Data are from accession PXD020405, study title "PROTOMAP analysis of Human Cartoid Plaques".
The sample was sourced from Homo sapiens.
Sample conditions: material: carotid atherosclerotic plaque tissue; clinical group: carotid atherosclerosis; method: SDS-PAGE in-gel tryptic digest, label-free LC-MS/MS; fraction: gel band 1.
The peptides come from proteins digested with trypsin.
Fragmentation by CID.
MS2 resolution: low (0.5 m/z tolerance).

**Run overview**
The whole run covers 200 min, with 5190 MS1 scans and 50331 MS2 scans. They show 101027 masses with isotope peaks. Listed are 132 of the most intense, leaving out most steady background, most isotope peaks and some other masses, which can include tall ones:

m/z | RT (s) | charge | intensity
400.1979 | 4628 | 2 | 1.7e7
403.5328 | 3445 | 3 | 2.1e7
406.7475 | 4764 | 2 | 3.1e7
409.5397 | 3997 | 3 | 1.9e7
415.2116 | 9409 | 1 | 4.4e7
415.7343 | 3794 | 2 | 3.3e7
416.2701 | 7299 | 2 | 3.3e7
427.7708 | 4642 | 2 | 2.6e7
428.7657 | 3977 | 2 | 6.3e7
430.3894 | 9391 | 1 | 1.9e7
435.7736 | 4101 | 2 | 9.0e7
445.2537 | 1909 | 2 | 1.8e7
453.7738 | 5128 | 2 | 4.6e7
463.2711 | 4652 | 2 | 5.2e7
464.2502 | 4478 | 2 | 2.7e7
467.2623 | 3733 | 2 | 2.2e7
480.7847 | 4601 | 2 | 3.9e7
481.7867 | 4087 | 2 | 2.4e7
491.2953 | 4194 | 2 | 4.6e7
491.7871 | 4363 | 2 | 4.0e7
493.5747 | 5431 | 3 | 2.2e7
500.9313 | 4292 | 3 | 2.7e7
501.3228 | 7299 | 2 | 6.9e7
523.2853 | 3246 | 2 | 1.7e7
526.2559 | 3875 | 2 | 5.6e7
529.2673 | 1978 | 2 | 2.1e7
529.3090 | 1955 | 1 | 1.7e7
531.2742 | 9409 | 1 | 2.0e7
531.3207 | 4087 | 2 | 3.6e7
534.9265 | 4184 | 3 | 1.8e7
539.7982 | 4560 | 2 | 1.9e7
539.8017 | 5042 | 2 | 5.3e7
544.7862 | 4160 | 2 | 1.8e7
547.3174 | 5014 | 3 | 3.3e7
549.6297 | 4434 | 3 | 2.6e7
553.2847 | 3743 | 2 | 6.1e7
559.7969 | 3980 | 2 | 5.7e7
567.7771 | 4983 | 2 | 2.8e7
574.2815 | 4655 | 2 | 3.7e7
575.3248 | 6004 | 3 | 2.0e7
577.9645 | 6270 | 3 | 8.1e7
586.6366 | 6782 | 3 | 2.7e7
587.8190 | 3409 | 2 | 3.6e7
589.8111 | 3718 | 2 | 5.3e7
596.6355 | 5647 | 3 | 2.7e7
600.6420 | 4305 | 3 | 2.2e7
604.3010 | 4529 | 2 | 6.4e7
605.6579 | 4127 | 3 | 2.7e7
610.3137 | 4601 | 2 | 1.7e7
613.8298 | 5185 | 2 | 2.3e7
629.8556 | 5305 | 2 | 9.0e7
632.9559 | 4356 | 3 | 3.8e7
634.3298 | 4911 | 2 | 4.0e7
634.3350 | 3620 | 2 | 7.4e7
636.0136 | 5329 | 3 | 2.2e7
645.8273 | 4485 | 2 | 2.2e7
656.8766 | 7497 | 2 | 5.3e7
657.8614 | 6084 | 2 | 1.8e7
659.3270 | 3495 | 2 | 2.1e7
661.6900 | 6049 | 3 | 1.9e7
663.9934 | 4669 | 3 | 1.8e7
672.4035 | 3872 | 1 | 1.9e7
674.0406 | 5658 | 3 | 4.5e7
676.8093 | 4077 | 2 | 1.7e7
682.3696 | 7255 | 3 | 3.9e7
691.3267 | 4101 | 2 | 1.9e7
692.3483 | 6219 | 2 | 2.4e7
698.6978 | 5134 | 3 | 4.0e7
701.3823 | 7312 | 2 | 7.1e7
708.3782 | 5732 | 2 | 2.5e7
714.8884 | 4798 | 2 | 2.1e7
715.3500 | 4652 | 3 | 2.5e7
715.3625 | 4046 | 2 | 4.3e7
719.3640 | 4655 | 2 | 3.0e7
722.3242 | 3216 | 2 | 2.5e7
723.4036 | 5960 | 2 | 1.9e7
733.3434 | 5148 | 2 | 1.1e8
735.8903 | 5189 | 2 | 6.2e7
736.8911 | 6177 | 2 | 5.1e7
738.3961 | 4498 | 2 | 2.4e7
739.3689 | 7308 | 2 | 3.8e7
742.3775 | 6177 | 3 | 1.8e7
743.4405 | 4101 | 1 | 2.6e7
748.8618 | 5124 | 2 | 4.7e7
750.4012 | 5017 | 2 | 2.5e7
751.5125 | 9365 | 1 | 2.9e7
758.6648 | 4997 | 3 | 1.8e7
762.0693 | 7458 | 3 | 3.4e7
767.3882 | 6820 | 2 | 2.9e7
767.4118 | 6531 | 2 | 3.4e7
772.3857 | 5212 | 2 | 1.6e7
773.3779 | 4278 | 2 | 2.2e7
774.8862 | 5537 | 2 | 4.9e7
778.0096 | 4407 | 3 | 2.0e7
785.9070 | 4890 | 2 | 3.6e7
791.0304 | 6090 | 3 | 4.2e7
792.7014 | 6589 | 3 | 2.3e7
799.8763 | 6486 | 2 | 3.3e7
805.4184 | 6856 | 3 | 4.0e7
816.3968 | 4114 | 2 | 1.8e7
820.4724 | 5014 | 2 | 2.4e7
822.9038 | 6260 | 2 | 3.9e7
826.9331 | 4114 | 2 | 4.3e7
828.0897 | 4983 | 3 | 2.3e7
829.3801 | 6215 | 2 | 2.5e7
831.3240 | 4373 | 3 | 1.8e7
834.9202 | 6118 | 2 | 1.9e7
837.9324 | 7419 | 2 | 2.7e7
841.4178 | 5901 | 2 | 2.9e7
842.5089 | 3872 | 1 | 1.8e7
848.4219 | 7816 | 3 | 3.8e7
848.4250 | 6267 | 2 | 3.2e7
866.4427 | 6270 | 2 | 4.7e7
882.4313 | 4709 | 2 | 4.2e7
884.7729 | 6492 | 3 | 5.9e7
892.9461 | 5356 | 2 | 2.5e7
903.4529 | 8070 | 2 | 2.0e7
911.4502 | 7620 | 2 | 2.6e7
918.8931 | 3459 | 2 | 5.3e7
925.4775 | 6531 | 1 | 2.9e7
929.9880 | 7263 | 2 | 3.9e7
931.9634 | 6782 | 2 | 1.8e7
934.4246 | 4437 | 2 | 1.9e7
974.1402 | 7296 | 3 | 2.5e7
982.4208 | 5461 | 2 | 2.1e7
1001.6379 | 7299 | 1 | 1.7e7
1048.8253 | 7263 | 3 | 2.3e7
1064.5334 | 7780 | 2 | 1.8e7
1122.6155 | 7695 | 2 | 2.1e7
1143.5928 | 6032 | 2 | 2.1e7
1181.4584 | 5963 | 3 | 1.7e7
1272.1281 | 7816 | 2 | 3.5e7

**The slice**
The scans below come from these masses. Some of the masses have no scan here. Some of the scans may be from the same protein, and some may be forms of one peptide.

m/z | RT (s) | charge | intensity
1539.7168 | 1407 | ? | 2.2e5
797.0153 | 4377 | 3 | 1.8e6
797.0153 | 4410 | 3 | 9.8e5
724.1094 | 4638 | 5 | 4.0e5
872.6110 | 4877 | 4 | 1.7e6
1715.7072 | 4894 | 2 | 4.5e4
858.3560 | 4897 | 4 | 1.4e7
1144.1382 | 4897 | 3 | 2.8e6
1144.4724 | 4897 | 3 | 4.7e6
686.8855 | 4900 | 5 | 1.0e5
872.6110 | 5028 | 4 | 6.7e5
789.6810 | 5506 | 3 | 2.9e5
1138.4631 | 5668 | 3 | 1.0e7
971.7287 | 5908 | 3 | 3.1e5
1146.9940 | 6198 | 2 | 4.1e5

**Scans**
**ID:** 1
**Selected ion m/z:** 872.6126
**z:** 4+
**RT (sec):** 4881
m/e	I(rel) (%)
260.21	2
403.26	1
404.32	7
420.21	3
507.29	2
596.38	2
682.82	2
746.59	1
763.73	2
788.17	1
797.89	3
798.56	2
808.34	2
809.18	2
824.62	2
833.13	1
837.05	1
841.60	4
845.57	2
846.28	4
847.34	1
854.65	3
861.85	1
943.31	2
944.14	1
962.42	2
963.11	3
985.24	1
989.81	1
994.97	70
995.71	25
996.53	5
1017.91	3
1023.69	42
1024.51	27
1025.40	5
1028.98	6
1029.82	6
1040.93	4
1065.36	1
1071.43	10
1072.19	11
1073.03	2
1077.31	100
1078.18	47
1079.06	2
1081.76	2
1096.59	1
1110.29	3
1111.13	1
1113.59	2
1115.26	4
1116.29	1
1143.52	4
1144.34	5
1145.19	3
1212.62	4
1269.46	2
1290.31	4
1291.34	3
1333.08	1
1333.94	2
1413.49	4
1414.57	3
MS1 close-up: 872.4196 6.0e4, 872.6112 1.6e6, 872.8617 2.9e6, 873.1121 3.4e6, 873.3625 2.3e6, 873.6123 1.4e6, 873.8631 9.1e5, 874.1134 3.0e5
Sequences that fit:
1. C[+57.0215]VC[+57.0215]SPGYQLH[+57.0215]PSQAYC[+57.0215]TDDNEC[+57.0215]LRDPC[+57.0215]K - unlikely
2. C[+57.0215]VC[+57.0215]SPGYQLHPSQAYC[+57.0215]TD[+57.0215]DNEC[+57.0215]LRDPC[+57.0215]K - unlikely
3. C[+57.0215]VC[+57.0215]SPGYQLHPSQAYC[+57.0215]TDD[+57.0215]NEC[+57.0215]LRDPC[+57.0215]K - unlikely
4. C[+57.0215]VC[+57.0215]SPGYQLHPSQAYC[+57.0215]TDDNEC[+57.0215]LRD[+57.0215]PC[+57.0215]K - unlikely
Same sequence; the site is what is uncertain.
From: Latent-transforming growth factor beta-binding protein 2 (LTBP2, Q14767), if the peptide is right
Labelled peaks, taking the likeliest candidate:
ion	m/z
y3	404.32
y8	1077.31
y18^2	1115.26
y22^3	943.31
b3	420.21
b4	507.29
y8 M+1	1078.18

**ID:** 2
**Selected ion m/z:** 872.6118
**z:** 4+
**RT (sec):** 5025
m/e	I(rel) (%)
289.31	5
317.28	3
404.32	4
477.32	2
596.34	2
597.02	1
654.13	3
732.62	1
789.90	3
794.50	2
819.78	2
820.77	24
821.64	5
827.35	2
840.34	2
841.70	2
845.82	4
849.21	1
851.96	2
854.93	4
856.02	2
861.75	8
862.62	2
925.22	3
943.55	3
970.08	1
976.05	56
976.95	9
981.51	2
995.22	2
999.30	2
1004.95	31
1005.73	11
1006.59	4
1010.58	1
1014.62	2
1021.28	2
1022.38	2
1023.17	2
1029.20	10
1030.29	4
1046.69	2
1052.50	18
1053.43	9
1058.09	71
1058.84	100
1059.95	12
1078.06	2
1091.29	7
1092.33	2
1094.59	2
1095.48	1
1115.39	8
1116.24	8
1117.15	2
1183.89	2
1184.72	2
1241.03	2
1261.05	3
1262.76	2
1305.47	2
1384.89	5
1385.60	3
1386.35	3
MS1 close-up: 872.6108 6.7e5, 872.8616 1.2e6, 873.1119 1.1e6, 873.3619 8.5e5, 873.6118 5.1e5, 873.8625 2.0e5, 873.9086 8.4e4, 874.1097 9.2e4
Sequences that fit:
1. [+57.0215]-C[+57.0215]VC[+57.0215]SPGYQLHPSQAYC[+57.0215]TDDNEC[+57.0215]LRDPC[+57.0215]K - unlikely
From: Latent-transforming growth factor beta-binding protein 2 (LTBP2, Q14767), if the peptide is right
Labelled peaks:
ion	m/z
y3	404.32
y22^2	1385.60
y26^3	1058.09
b2	317.28
b3	477.32
b25^3	1029.20

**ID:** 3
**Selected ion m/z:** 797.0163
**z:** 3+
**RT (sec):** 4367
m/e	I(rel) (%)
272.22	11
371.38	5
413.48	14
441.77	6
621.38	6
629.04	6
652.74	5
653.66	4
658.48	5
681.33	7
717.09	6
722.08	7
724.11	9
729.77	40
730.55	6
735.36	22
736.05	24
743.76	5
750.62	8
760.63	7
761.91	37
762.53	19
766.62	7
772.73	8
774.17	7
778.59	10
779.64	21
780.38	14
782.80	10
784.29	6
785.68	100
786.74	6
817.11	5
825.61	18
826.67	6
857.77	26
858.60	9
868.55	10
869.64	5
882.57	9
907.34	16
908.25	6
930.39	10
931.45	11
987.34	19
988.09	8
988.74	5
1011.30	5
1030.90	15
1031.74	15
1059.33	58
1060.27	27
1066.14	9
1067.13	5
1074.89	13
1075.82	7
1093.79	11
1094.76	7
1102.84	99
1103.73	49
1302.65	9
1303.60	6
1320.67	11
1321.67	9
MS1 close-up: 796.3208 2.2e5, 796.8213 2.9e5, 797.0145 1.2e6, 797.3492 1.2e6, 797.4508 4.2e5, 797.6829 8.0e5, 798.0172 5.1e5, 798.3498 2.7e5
Sequences that fit:
1. GQSGSC[+57.0215]VD[+57.0215]VNEC[+57.0215]LTPGVC[+57.0215]AHGK - unlikely
2. GQSGSC[+57.0215]VDVNE[+57.0215]C[+57.0215]LTPGVC[+57.0215]AHGK - unlikely
3. GQSGSC[+57.0215]VDVNEC[+57.0215]LTPGVC[+57.0215]AH[+57.0215]GK - unlikely
Same sequence; the site is what is uncertain.
From: Latent-transforming growth factor beta-binding protein 2 (LTBP2, Q14767), if the peptide is right
Labelled peaks, taking the likeliest candidate:
ion	m/z
y8	825.61
y8^2	413.48
y13^2	722.08
y15^2	857.77
y16^2	907.34
y17^2	987.34
y18^2	1030.90
y19^2	1059.33
y20^2	1102.84
y20^3	735.36
b14^2	782.80
y14-18^2	762.53
b9-17	930.39
b20^2 or y20-18^2	1093.79
y8 M+1	826.67

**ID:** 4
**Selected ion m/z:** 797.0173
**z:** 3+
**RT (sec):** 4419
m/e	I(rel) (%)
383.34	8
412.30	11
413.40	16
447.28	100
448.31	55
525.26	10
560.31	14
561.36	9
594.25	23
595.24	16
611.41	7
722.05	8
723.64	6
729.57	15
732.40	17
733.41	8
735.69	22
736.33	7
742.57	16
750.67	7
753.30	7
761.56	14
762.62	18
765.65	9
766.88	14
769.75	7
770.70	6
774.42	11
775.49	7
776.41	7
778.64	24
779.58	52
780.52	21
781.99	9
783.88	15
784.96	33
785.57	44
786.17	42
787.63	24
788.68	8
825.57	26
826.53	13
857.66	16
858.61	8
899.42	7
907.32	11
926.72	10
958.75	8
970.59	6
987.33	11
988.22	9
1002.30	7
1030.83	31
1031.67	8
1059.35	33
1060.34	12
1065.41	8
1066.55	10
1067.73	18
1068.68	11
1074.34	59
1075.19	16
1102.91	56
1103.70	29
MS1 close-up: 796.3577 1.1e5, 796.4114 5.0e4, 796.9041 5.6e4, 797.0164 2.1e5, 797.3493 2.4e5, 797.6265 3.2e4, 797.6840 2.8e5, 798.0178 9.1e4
Sequences that fit:
1. GQSGSC[+57.0215]VDVNE[+57.0215]C[+57.0215]LTPGVC[+57.0215]AHGK - unlikely
2. GQSGSC[+57.0215]VD[+57.0215]VNEC[+57.0215]LTPGVC[+57.0215]AHGK - unlikely
Same sequence; the site is what is uncertain.
From: Latent-transforming growth factor beta-binding protein 2 (LTBP2, Q14767), if the peptide is right
Labelled peaks, taking the likeliest candidate:
ion	m/z
y4	412.30
y8	825.57
y8^2	413.40
y13^2	750.67
y15^2	857.66
y16^2	907.32
y18^2	1030.83
y19^2	1059.35
y20^2	1102.91
b13^2	732.40
y17^2 or b10-17	987.33
y8 M+1	826.53

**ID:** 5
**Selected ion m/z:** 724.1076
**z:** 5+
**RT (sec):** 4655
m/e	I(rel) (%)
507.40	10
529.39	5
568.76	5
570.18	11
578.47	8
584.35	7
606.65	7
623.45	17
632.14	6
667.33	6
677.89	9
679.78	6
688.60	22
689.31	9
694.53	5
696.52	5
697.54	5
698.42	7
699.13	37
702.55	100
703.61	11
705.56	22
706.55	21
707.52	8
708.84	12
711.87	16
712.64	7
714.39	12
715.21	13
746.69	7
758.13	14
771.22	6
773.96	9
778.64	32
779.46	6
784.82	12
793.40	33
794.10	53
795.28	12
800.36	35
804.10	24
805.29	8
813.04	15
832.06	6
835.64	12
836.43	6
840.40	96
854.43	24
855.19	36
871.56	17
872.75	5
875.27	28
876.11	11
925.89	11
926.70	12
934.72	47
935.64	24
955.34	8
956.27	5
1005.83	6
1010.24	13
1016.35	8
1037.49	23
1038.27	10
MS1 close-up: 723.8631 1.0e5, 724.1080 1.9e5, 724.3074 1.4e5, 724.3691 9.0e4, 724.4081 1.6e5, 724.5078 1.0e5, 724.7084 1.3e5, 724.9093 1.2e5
Sequences that fit:
1. C[+57.0215]VC[+57.0215]SPGYQLHPSQAYC[+57.0215]TDDN[+0.9840]EC[+57.0215]LRDPC[+57.0215]KGK - unlikely
2. C[+57.0215]VC[+57.0215]SPGYQ[+0.9840]LHPSQAYC[+57.0215]TDDNEC[+57.0215]LRDPC[+57.0215]KGK - unlikely
3. C[+57.0215]VC[+57.0215]SPGYQLHPSQ[+0.9840]AYC[+57.0215]TDDNEC[+57.0215]LRDPC[+57.0215]KGK - unlikely
Same sequence; the site is what is uncertain.
From: Latent-transforming growth factor beta-binding protein 2 (LTBP2, Q14767), if the peptide is right
Labelled peaks, taking the likeliest candidate:
ion	m/z
y14^2	855.19
y15^2	934.72
y16^2	1016.35
b13^2	758.13
b14^2	793.40
b15^2	875.27
a9 or y26^3	1037.49

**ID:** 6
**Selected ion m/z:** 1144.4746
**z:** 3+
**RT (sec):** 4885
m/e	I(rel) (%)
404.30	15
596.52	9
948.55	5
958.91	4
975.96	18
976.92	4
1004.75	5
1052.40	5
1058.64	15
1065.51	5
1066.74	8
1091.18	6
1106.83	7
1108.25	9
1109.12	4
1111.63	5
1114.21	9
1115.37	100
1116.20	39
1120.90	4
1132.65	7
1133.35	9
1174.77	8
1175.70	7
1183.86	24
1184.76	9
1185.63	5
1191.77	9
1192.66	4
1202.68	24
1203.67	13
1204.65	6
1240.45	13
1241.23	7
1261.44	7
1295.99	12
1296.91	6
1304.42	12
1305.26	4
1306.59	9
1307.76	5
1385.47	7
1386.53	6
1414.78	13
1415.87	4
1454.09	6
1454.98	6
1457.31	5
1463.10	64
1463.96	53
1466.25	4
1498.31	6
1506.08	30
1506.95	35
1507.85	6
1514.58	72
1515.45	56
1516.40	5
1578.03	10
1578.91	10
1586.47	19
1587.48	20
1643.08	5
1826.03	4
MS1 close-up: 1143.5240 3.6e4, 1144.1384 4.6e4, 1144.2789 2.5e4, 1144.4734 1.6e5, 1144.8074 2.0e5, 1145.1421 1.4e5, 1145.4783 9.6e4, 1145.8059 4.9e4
Sequences that fit:
1. C[+57.0215]VC[+57.0215]SPGYQLHPSQ[+0.9840]AYC[+57.0215]TDDNEC[+57.0215]LRDPC[+57.0215]K - likely
2. C[+57.0215]VC[+57.0215]SPGYQLHPSQAYC[+57.0215]TDDN[+0.9840]EC[+57.0215]LRDPC[+57.0215]K - unlikely
Same sequence; the site is what is uncertain.
From: Latent-transforming growth factor beta-binding protein 2 (LTBP2, Q14767)
Labelled peaks, taking the likeliest candidate:
ion	m/z
y3	404.30
y7	948.55
y9	1191.77
y9^2	596.52
y10	1306.59
y15^2	958.91
y18^2	1115.37
y19^2	1183.86
y20^2	1240.45
y21^2	1304.42
y23^2	1414.78
y24^2	1463.10
y24^3	975.96
y25^2	1506.95
b9	1065.51
b10	1202.68
b19^2	1120.90
b24^2	1457.31
b25^2	1514.58
y26-18^2	1578.03
y21-18^2 or y21-17^2	1295.99
y26^2 or b14	1586.47
y9 M+1	1192.66
b10 M+1	1203.67
y10 M+1	1307.76

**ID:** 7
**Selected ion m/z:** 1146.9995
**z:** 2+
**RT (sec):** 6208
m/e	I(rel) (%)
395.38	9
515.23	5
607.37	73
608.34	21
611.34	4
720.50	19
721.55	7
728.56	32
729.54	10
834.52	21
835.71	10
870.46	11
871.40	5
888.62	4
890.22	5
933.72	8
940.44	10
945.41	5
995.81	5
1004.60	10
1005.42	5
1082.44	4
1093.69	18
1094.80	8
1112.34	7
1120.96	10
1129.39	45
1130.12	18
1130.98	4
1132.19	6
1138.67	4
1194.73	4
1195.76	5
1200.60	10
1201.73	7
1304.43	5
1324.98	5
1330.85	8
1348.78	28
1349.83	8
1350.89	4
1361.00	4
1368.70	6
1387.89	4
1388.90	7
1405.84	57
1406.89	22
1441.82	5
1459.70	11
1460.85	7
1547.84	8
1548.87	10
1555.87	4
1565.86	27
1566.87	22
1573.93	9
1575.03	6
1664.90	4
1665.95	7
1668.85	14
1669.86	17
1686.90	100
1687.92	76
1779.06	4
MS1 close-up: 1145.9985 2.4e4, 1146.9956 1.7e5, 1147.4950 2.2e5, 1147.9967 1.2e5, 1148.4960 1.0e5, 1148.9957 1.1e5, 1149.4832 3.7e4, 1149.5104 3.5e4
Sequences that fit:
1. C[+39.9949]AAGATNVC[+57.0215]GPGTC[+57.0215]VNLPDGYR - likely
From: Latent-transforming growth factor beta-binding protein 2 (LTBP2, Q14767), if the peptide is right
Labelled peaks:
ion	m/z
y3	395.38
y5	607.37
y6	720.50
y7	834.52
y8	933.72
y9	1093.69
y10	1194.73
y12	1348.78
y13	1405.84
y14	1565.86
y15	1664.90
y16	1779.06
y16^2	890.22
y17^2	940.44
y19^2	1004.60
b6	515.23
b8	728.56
b9	888.62
b10	945.41
b13	1200.60
b15	1459.70
b16	1573.93
b17	1686.90
y12-18	1330.85
y13-18	1387.89
y13-17	1388.90
y14-18	1547.84
y14-17	1548.87
b7-18	611.34
b9-18	870.46
b12-17	1082.44
b15-18	1441.82
b16-18	1555.87
b17-18	1668.85
b17-17	1669.86
y5 M+1	608.34
y6 M+1	721.55
b8 M+1	729.54
y7 M+1	835.71
y9 M+1	1094.80
b13 M+1	1201.73
y12 M+1	1349.83
y13 M+1	1406.89
b15 M+1	1460.85
y14 M+1	1566.87
b16 M+1	1575.03
b17 M+1	1687.92

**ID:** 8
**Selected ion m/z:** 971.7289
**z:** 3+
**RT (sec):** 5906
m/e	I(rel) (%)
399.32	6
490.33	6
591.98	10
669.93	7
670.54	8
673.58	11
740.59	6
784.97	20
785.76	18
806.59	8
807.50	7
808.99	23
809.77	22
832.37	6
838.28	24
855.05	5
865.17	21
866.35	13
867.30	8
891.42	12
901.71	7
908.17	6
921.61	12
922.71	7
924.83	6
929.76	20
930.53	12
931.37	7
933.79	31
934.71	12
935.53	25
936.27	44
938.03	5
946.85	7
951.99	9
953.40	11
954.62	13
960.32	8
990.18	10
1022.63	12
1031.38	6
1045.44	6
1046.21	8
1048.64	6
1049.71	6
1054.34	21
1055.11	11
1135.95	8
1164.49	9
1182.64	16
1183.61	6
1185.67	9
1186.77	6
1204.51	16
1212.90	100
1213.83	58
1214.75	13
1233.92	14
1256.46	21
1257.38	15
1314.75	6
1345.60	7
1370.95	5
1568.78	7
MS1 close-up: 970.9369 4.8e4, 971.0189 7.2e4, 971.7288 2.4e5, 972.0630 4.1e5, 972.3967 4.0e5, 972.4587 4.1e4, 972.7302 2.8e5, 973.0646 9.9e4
Sequences that fit:
1. C[+39.9949]VC[+57.0215]SPGYQLHPSQAYC[+57.0215]TDDNEC[+57.0215]LR - likely
From: Latent-transforming growth factor beta-binding protein 2 (LTBP2, Q14767), if the peptide is right
Labelled peaks:
ion	m/z
y6	806.59
y7	921.61
y8	1022.63
y9	1182.64
y9^2	591.98
y10	1345.60
y14^2	865.17
y15^2	933.79
y16^2	990.18
y17^2	1054.34
y18^2	1135.95
y20^2	1212.90
y20^3	808.99
y21^2	1256.46
y22^3	891.42
b4	490.33
b8	935.53
b9	1048.64
b10	1185.67
b14	1568.78
b14^2	784.97
b16^2	946.85
b21^2	1233.92
b13-18^2	740.59
y10^2 or y5-18	673.58
y19^2 or y9-18	1164.49
y7 M+1	922.71
y9 M+1	1183.61
b10 M+1	1186.77

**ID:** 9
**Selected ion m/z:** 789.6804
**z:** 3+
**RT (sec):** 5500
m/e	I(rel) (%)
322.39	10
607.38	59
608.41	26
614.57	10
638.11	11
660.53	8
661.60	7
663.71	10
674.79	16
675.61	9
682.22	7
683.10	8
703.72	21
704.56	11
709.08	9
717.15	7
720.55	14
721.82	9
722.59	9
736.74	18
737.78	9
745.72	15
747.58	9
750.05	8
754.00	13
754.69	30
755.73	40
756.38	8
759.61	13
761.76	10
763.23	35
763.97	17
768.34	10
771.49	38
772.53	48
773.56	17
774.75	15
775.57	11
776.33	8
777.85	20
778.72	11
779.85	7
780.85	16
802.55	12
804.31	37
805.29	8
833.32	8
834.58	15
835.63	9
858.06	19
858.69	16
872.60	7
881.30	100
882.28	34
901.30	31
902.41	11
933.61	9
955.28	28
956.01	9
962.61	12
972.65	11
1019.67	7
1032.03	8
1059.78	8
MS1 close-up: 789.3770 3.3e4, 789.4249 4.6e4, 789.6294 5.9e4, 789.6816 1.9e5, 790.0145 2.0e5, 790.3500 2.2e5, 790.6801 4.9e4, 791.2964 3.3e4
Sequences that fit:
1. [+57.0215]-C[+57.0215]AAGATNVC[+57.0215]GPGTC[+57.0215]VNLPDGYR - unlikely
From: Latent-transforming growth factor beta-binding protein 2 (LTBP2, Q14767), if the peptide is right
Labelled peaks:
ion	m/z
y5	607.38
y6	720.55
y7	834.58
y8	933.61
y13^2	703.72
y15^2	833.32
b8	802.55
b9	962.61
b10	1019.67
b13^2	638.11
b17^2	881.30
b14-18^2	709.08
y5 M+1	608.41
y7 M+1	835.63

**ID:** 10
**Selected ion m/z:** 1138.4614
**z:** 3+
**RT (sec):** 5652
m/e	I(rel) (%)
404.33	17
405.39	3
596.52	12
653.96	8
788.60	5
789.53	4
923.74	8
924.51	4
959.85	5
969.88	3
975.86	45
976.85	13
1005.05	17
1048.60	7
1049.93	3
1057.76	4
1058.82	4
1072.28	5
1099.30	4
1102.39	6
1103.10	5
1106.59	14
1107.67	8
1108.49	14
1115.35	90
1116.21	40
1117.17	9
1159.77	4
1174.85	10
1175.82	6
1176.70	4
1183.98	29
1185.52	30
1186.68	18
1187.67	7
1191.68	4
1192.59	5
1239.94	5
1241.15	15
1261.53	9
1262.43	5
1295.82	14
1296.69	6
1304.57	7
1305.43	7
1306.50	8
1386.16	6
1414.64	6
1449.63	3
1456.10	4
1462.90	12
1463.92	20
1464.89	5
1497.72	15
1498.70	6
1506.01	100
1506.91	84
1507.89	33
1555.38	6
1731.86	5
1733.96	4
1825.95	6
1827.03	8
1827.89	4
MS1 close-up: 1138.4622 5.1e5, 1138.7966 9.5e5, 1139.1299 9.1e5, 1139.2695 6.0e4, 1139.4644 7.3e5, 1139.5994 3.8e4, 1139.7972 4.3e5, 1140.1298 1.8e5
Sequences that fit:
1. C[+39.9949]VC[+57.0215]SPGYQLHPSQAYC[+57.0215]TDDNEC[+57.0215]LRDPC[+57.0215]K - possible
From: Latent-transforming growth factor beta-binding protein 2 (LTBP2, Q14767), if the peptide is right
Labelled peaks:
ion	m/z
y3	404.33
y6	788.60
y9	1191.68
y9^2	596.52
y10	1306.50
y10^2	653.96
y14^2	923.74
y18^2	1115.35
y19^2	1183.98
y24^2	1462.90
y24^3	975.86
b9	1048.60
b10	1185.52
b13	1497.72
b15	1731.86
b19-18^2	1103.10
b25^2 or y25^2	1506.01
y3 M+1	405.39
b10 M+1	1186.68
b13 M+1	1498.70

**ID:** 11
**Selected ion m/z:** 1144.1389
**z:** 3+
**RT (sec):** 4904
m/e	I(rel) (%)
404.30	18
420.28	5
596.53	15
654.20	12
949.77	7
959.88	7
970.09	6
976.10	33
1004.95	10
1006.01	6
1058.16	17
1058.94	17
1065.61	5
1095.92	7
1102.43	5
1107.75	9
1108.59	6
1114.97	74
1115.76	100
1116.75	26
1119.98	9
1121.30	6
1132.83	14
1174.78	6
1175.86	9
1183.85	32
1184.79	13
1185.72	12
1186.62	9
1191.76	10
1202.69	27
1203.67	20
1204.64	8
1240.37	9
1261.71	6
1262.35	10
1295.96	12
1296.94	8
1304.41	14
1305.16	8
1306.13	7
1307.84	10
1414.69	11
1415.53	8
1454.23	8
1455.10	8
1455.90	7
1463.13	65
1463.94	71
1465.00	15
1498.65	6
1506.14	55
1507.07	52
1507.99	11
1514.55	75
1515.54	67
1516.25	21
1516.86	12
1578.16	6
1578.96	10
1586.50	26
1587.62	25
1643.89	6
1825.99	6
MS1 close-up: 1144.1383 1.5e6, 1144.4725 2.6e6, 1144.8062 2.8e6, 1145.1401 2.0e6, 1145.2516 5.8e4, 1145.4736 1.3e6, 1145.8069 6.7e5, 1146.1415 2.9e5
Sequences that fit:
1. C[+57.0215]VC[+57.0215]SPGYQLHPSQAYC[+57.0215]TDDNEC[+57.0215]LRDPC[+57.0215]K - probable
From: Latent-transforming growth factor beta-binding protein 2 (LTBP2, Q14767)
Labelled peaks:
ion	m/z
y3	404.30
y9	1191.76
y9^2	596.53
y10^2	654.20
y18^2	1114.97
y19^2	1183.85
y20^2	1240.37
y21^2	1304.41
y25^2	1506.14
y26^2	1586.50
b3	420.28
b9	1065.61
b10	1202.69
y26^3 or y17-17^2	1058.16
b25^2 or b13	1514.55
b10 M+1	1203.67

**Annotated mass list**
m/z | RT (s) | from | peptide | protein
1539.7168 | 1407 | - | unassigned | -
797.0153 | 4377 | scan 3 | GQSGSC[+57.0215]VD[+57.0215]VNEC[+57.0215]LTPGVC[+57.0215]AHGK (only a guess) | LTBP2, if the peptide is right
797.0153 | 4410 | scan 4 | GQSGSC[+57.0215]VDVNE[+57.0215]C[+57.0215]LTPGVC[+57.0215]AHGK (only a guess) | LTBP2, if the peptide is right
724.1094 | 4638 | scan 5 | C[+57.0215]VC[+57.0215]SPGYQLHPSQAYC[+57.0215]TDDN[+0.9840]EC[+57.0215]LRDPC[+57.0215]KGK (only a guess) | LTBP2, if the peptide is right
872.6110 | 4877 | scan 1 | C[+57.0215]VC[+57.0215]SPGYQLH[+57.0215]PSQAYC[+57.0215]TDDNEC[+57.0215]LRDPC[+57.0215]K (only a guess) | LTBP2, if the peptide is right
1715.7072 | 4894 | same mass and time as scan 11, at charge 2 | C[+57.0215]VC[+57.0215]SPGYQLHPSQAYC[+57.0215]TDDNEC[+57.0215]LRDPC[+57.0215]K | LTBP2
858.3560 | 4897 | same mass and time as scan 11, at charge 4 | C[+57.0215]VC[+57.0215]SPGYQLHPSQAYC[+57.0215]TDDNEC[+57.0215]LRDPC[+57.0215]K | LTBP2
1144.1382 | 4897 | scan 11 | C[+57.0215]VC[+57.0215]SPGYQLHPSQAYC[+57.0215]TDDNEC[+57.0215]LRDPC[+57.0215]K | LTBP2
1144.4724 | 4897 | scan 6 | C[+57.0215]VC[+57.0215]SPGYQLHPSQ[+0.9840]AYC[+57.0215]TDDNEC[+57.0215]LRDPC[+57.0215]K (site uncertain) | LTBP2
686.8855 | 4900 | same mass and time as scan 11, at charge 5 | C[+57.0215]VC[+57.0215]SPGYQLHPSQAYC[+57.0215]TDDNEC[+57.0215]LRDPC[+57.0215]K | LTBP2
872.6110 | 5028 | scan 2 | [+57.0215]-C[+57.0215]VC[+57.0215]SPGYQLHPSQAYC[+57.0215]TDDNEC[+57.0215]LRDPC[+57.0215]K (only a guess) | LTBP2, if the peptide is right
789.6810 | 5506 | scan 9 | [+57.0215]-C[+57.0215]AAGATNVC[+57.0215]GPGTC[+57.0215]VNLPDGYR (only a guess) | LTBP2, if the peptide is right
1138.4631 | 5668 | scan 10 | C[+39.9949]VC[+57.0215]SPGYQLHPSQAYC[+57.0215]TDDNEC[+57.0215]LRDPC[+57.0215]K (only a guess) | LTBP2, if the peptide is right
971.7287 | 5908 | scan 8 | C[+39.9949]VC[+57.0215]SPGYQLHPSQAYC[+57.0215]TDDNEC[+57.0215]LR (uncertain) | LTBP2, if the peptide is right
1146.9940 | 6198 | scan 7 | C[+39.9949]AAGATNVC[+57.0215]GPGTC[+57.0215]VNLPDGYR (uncertain) | LTBP2, if the peptide is right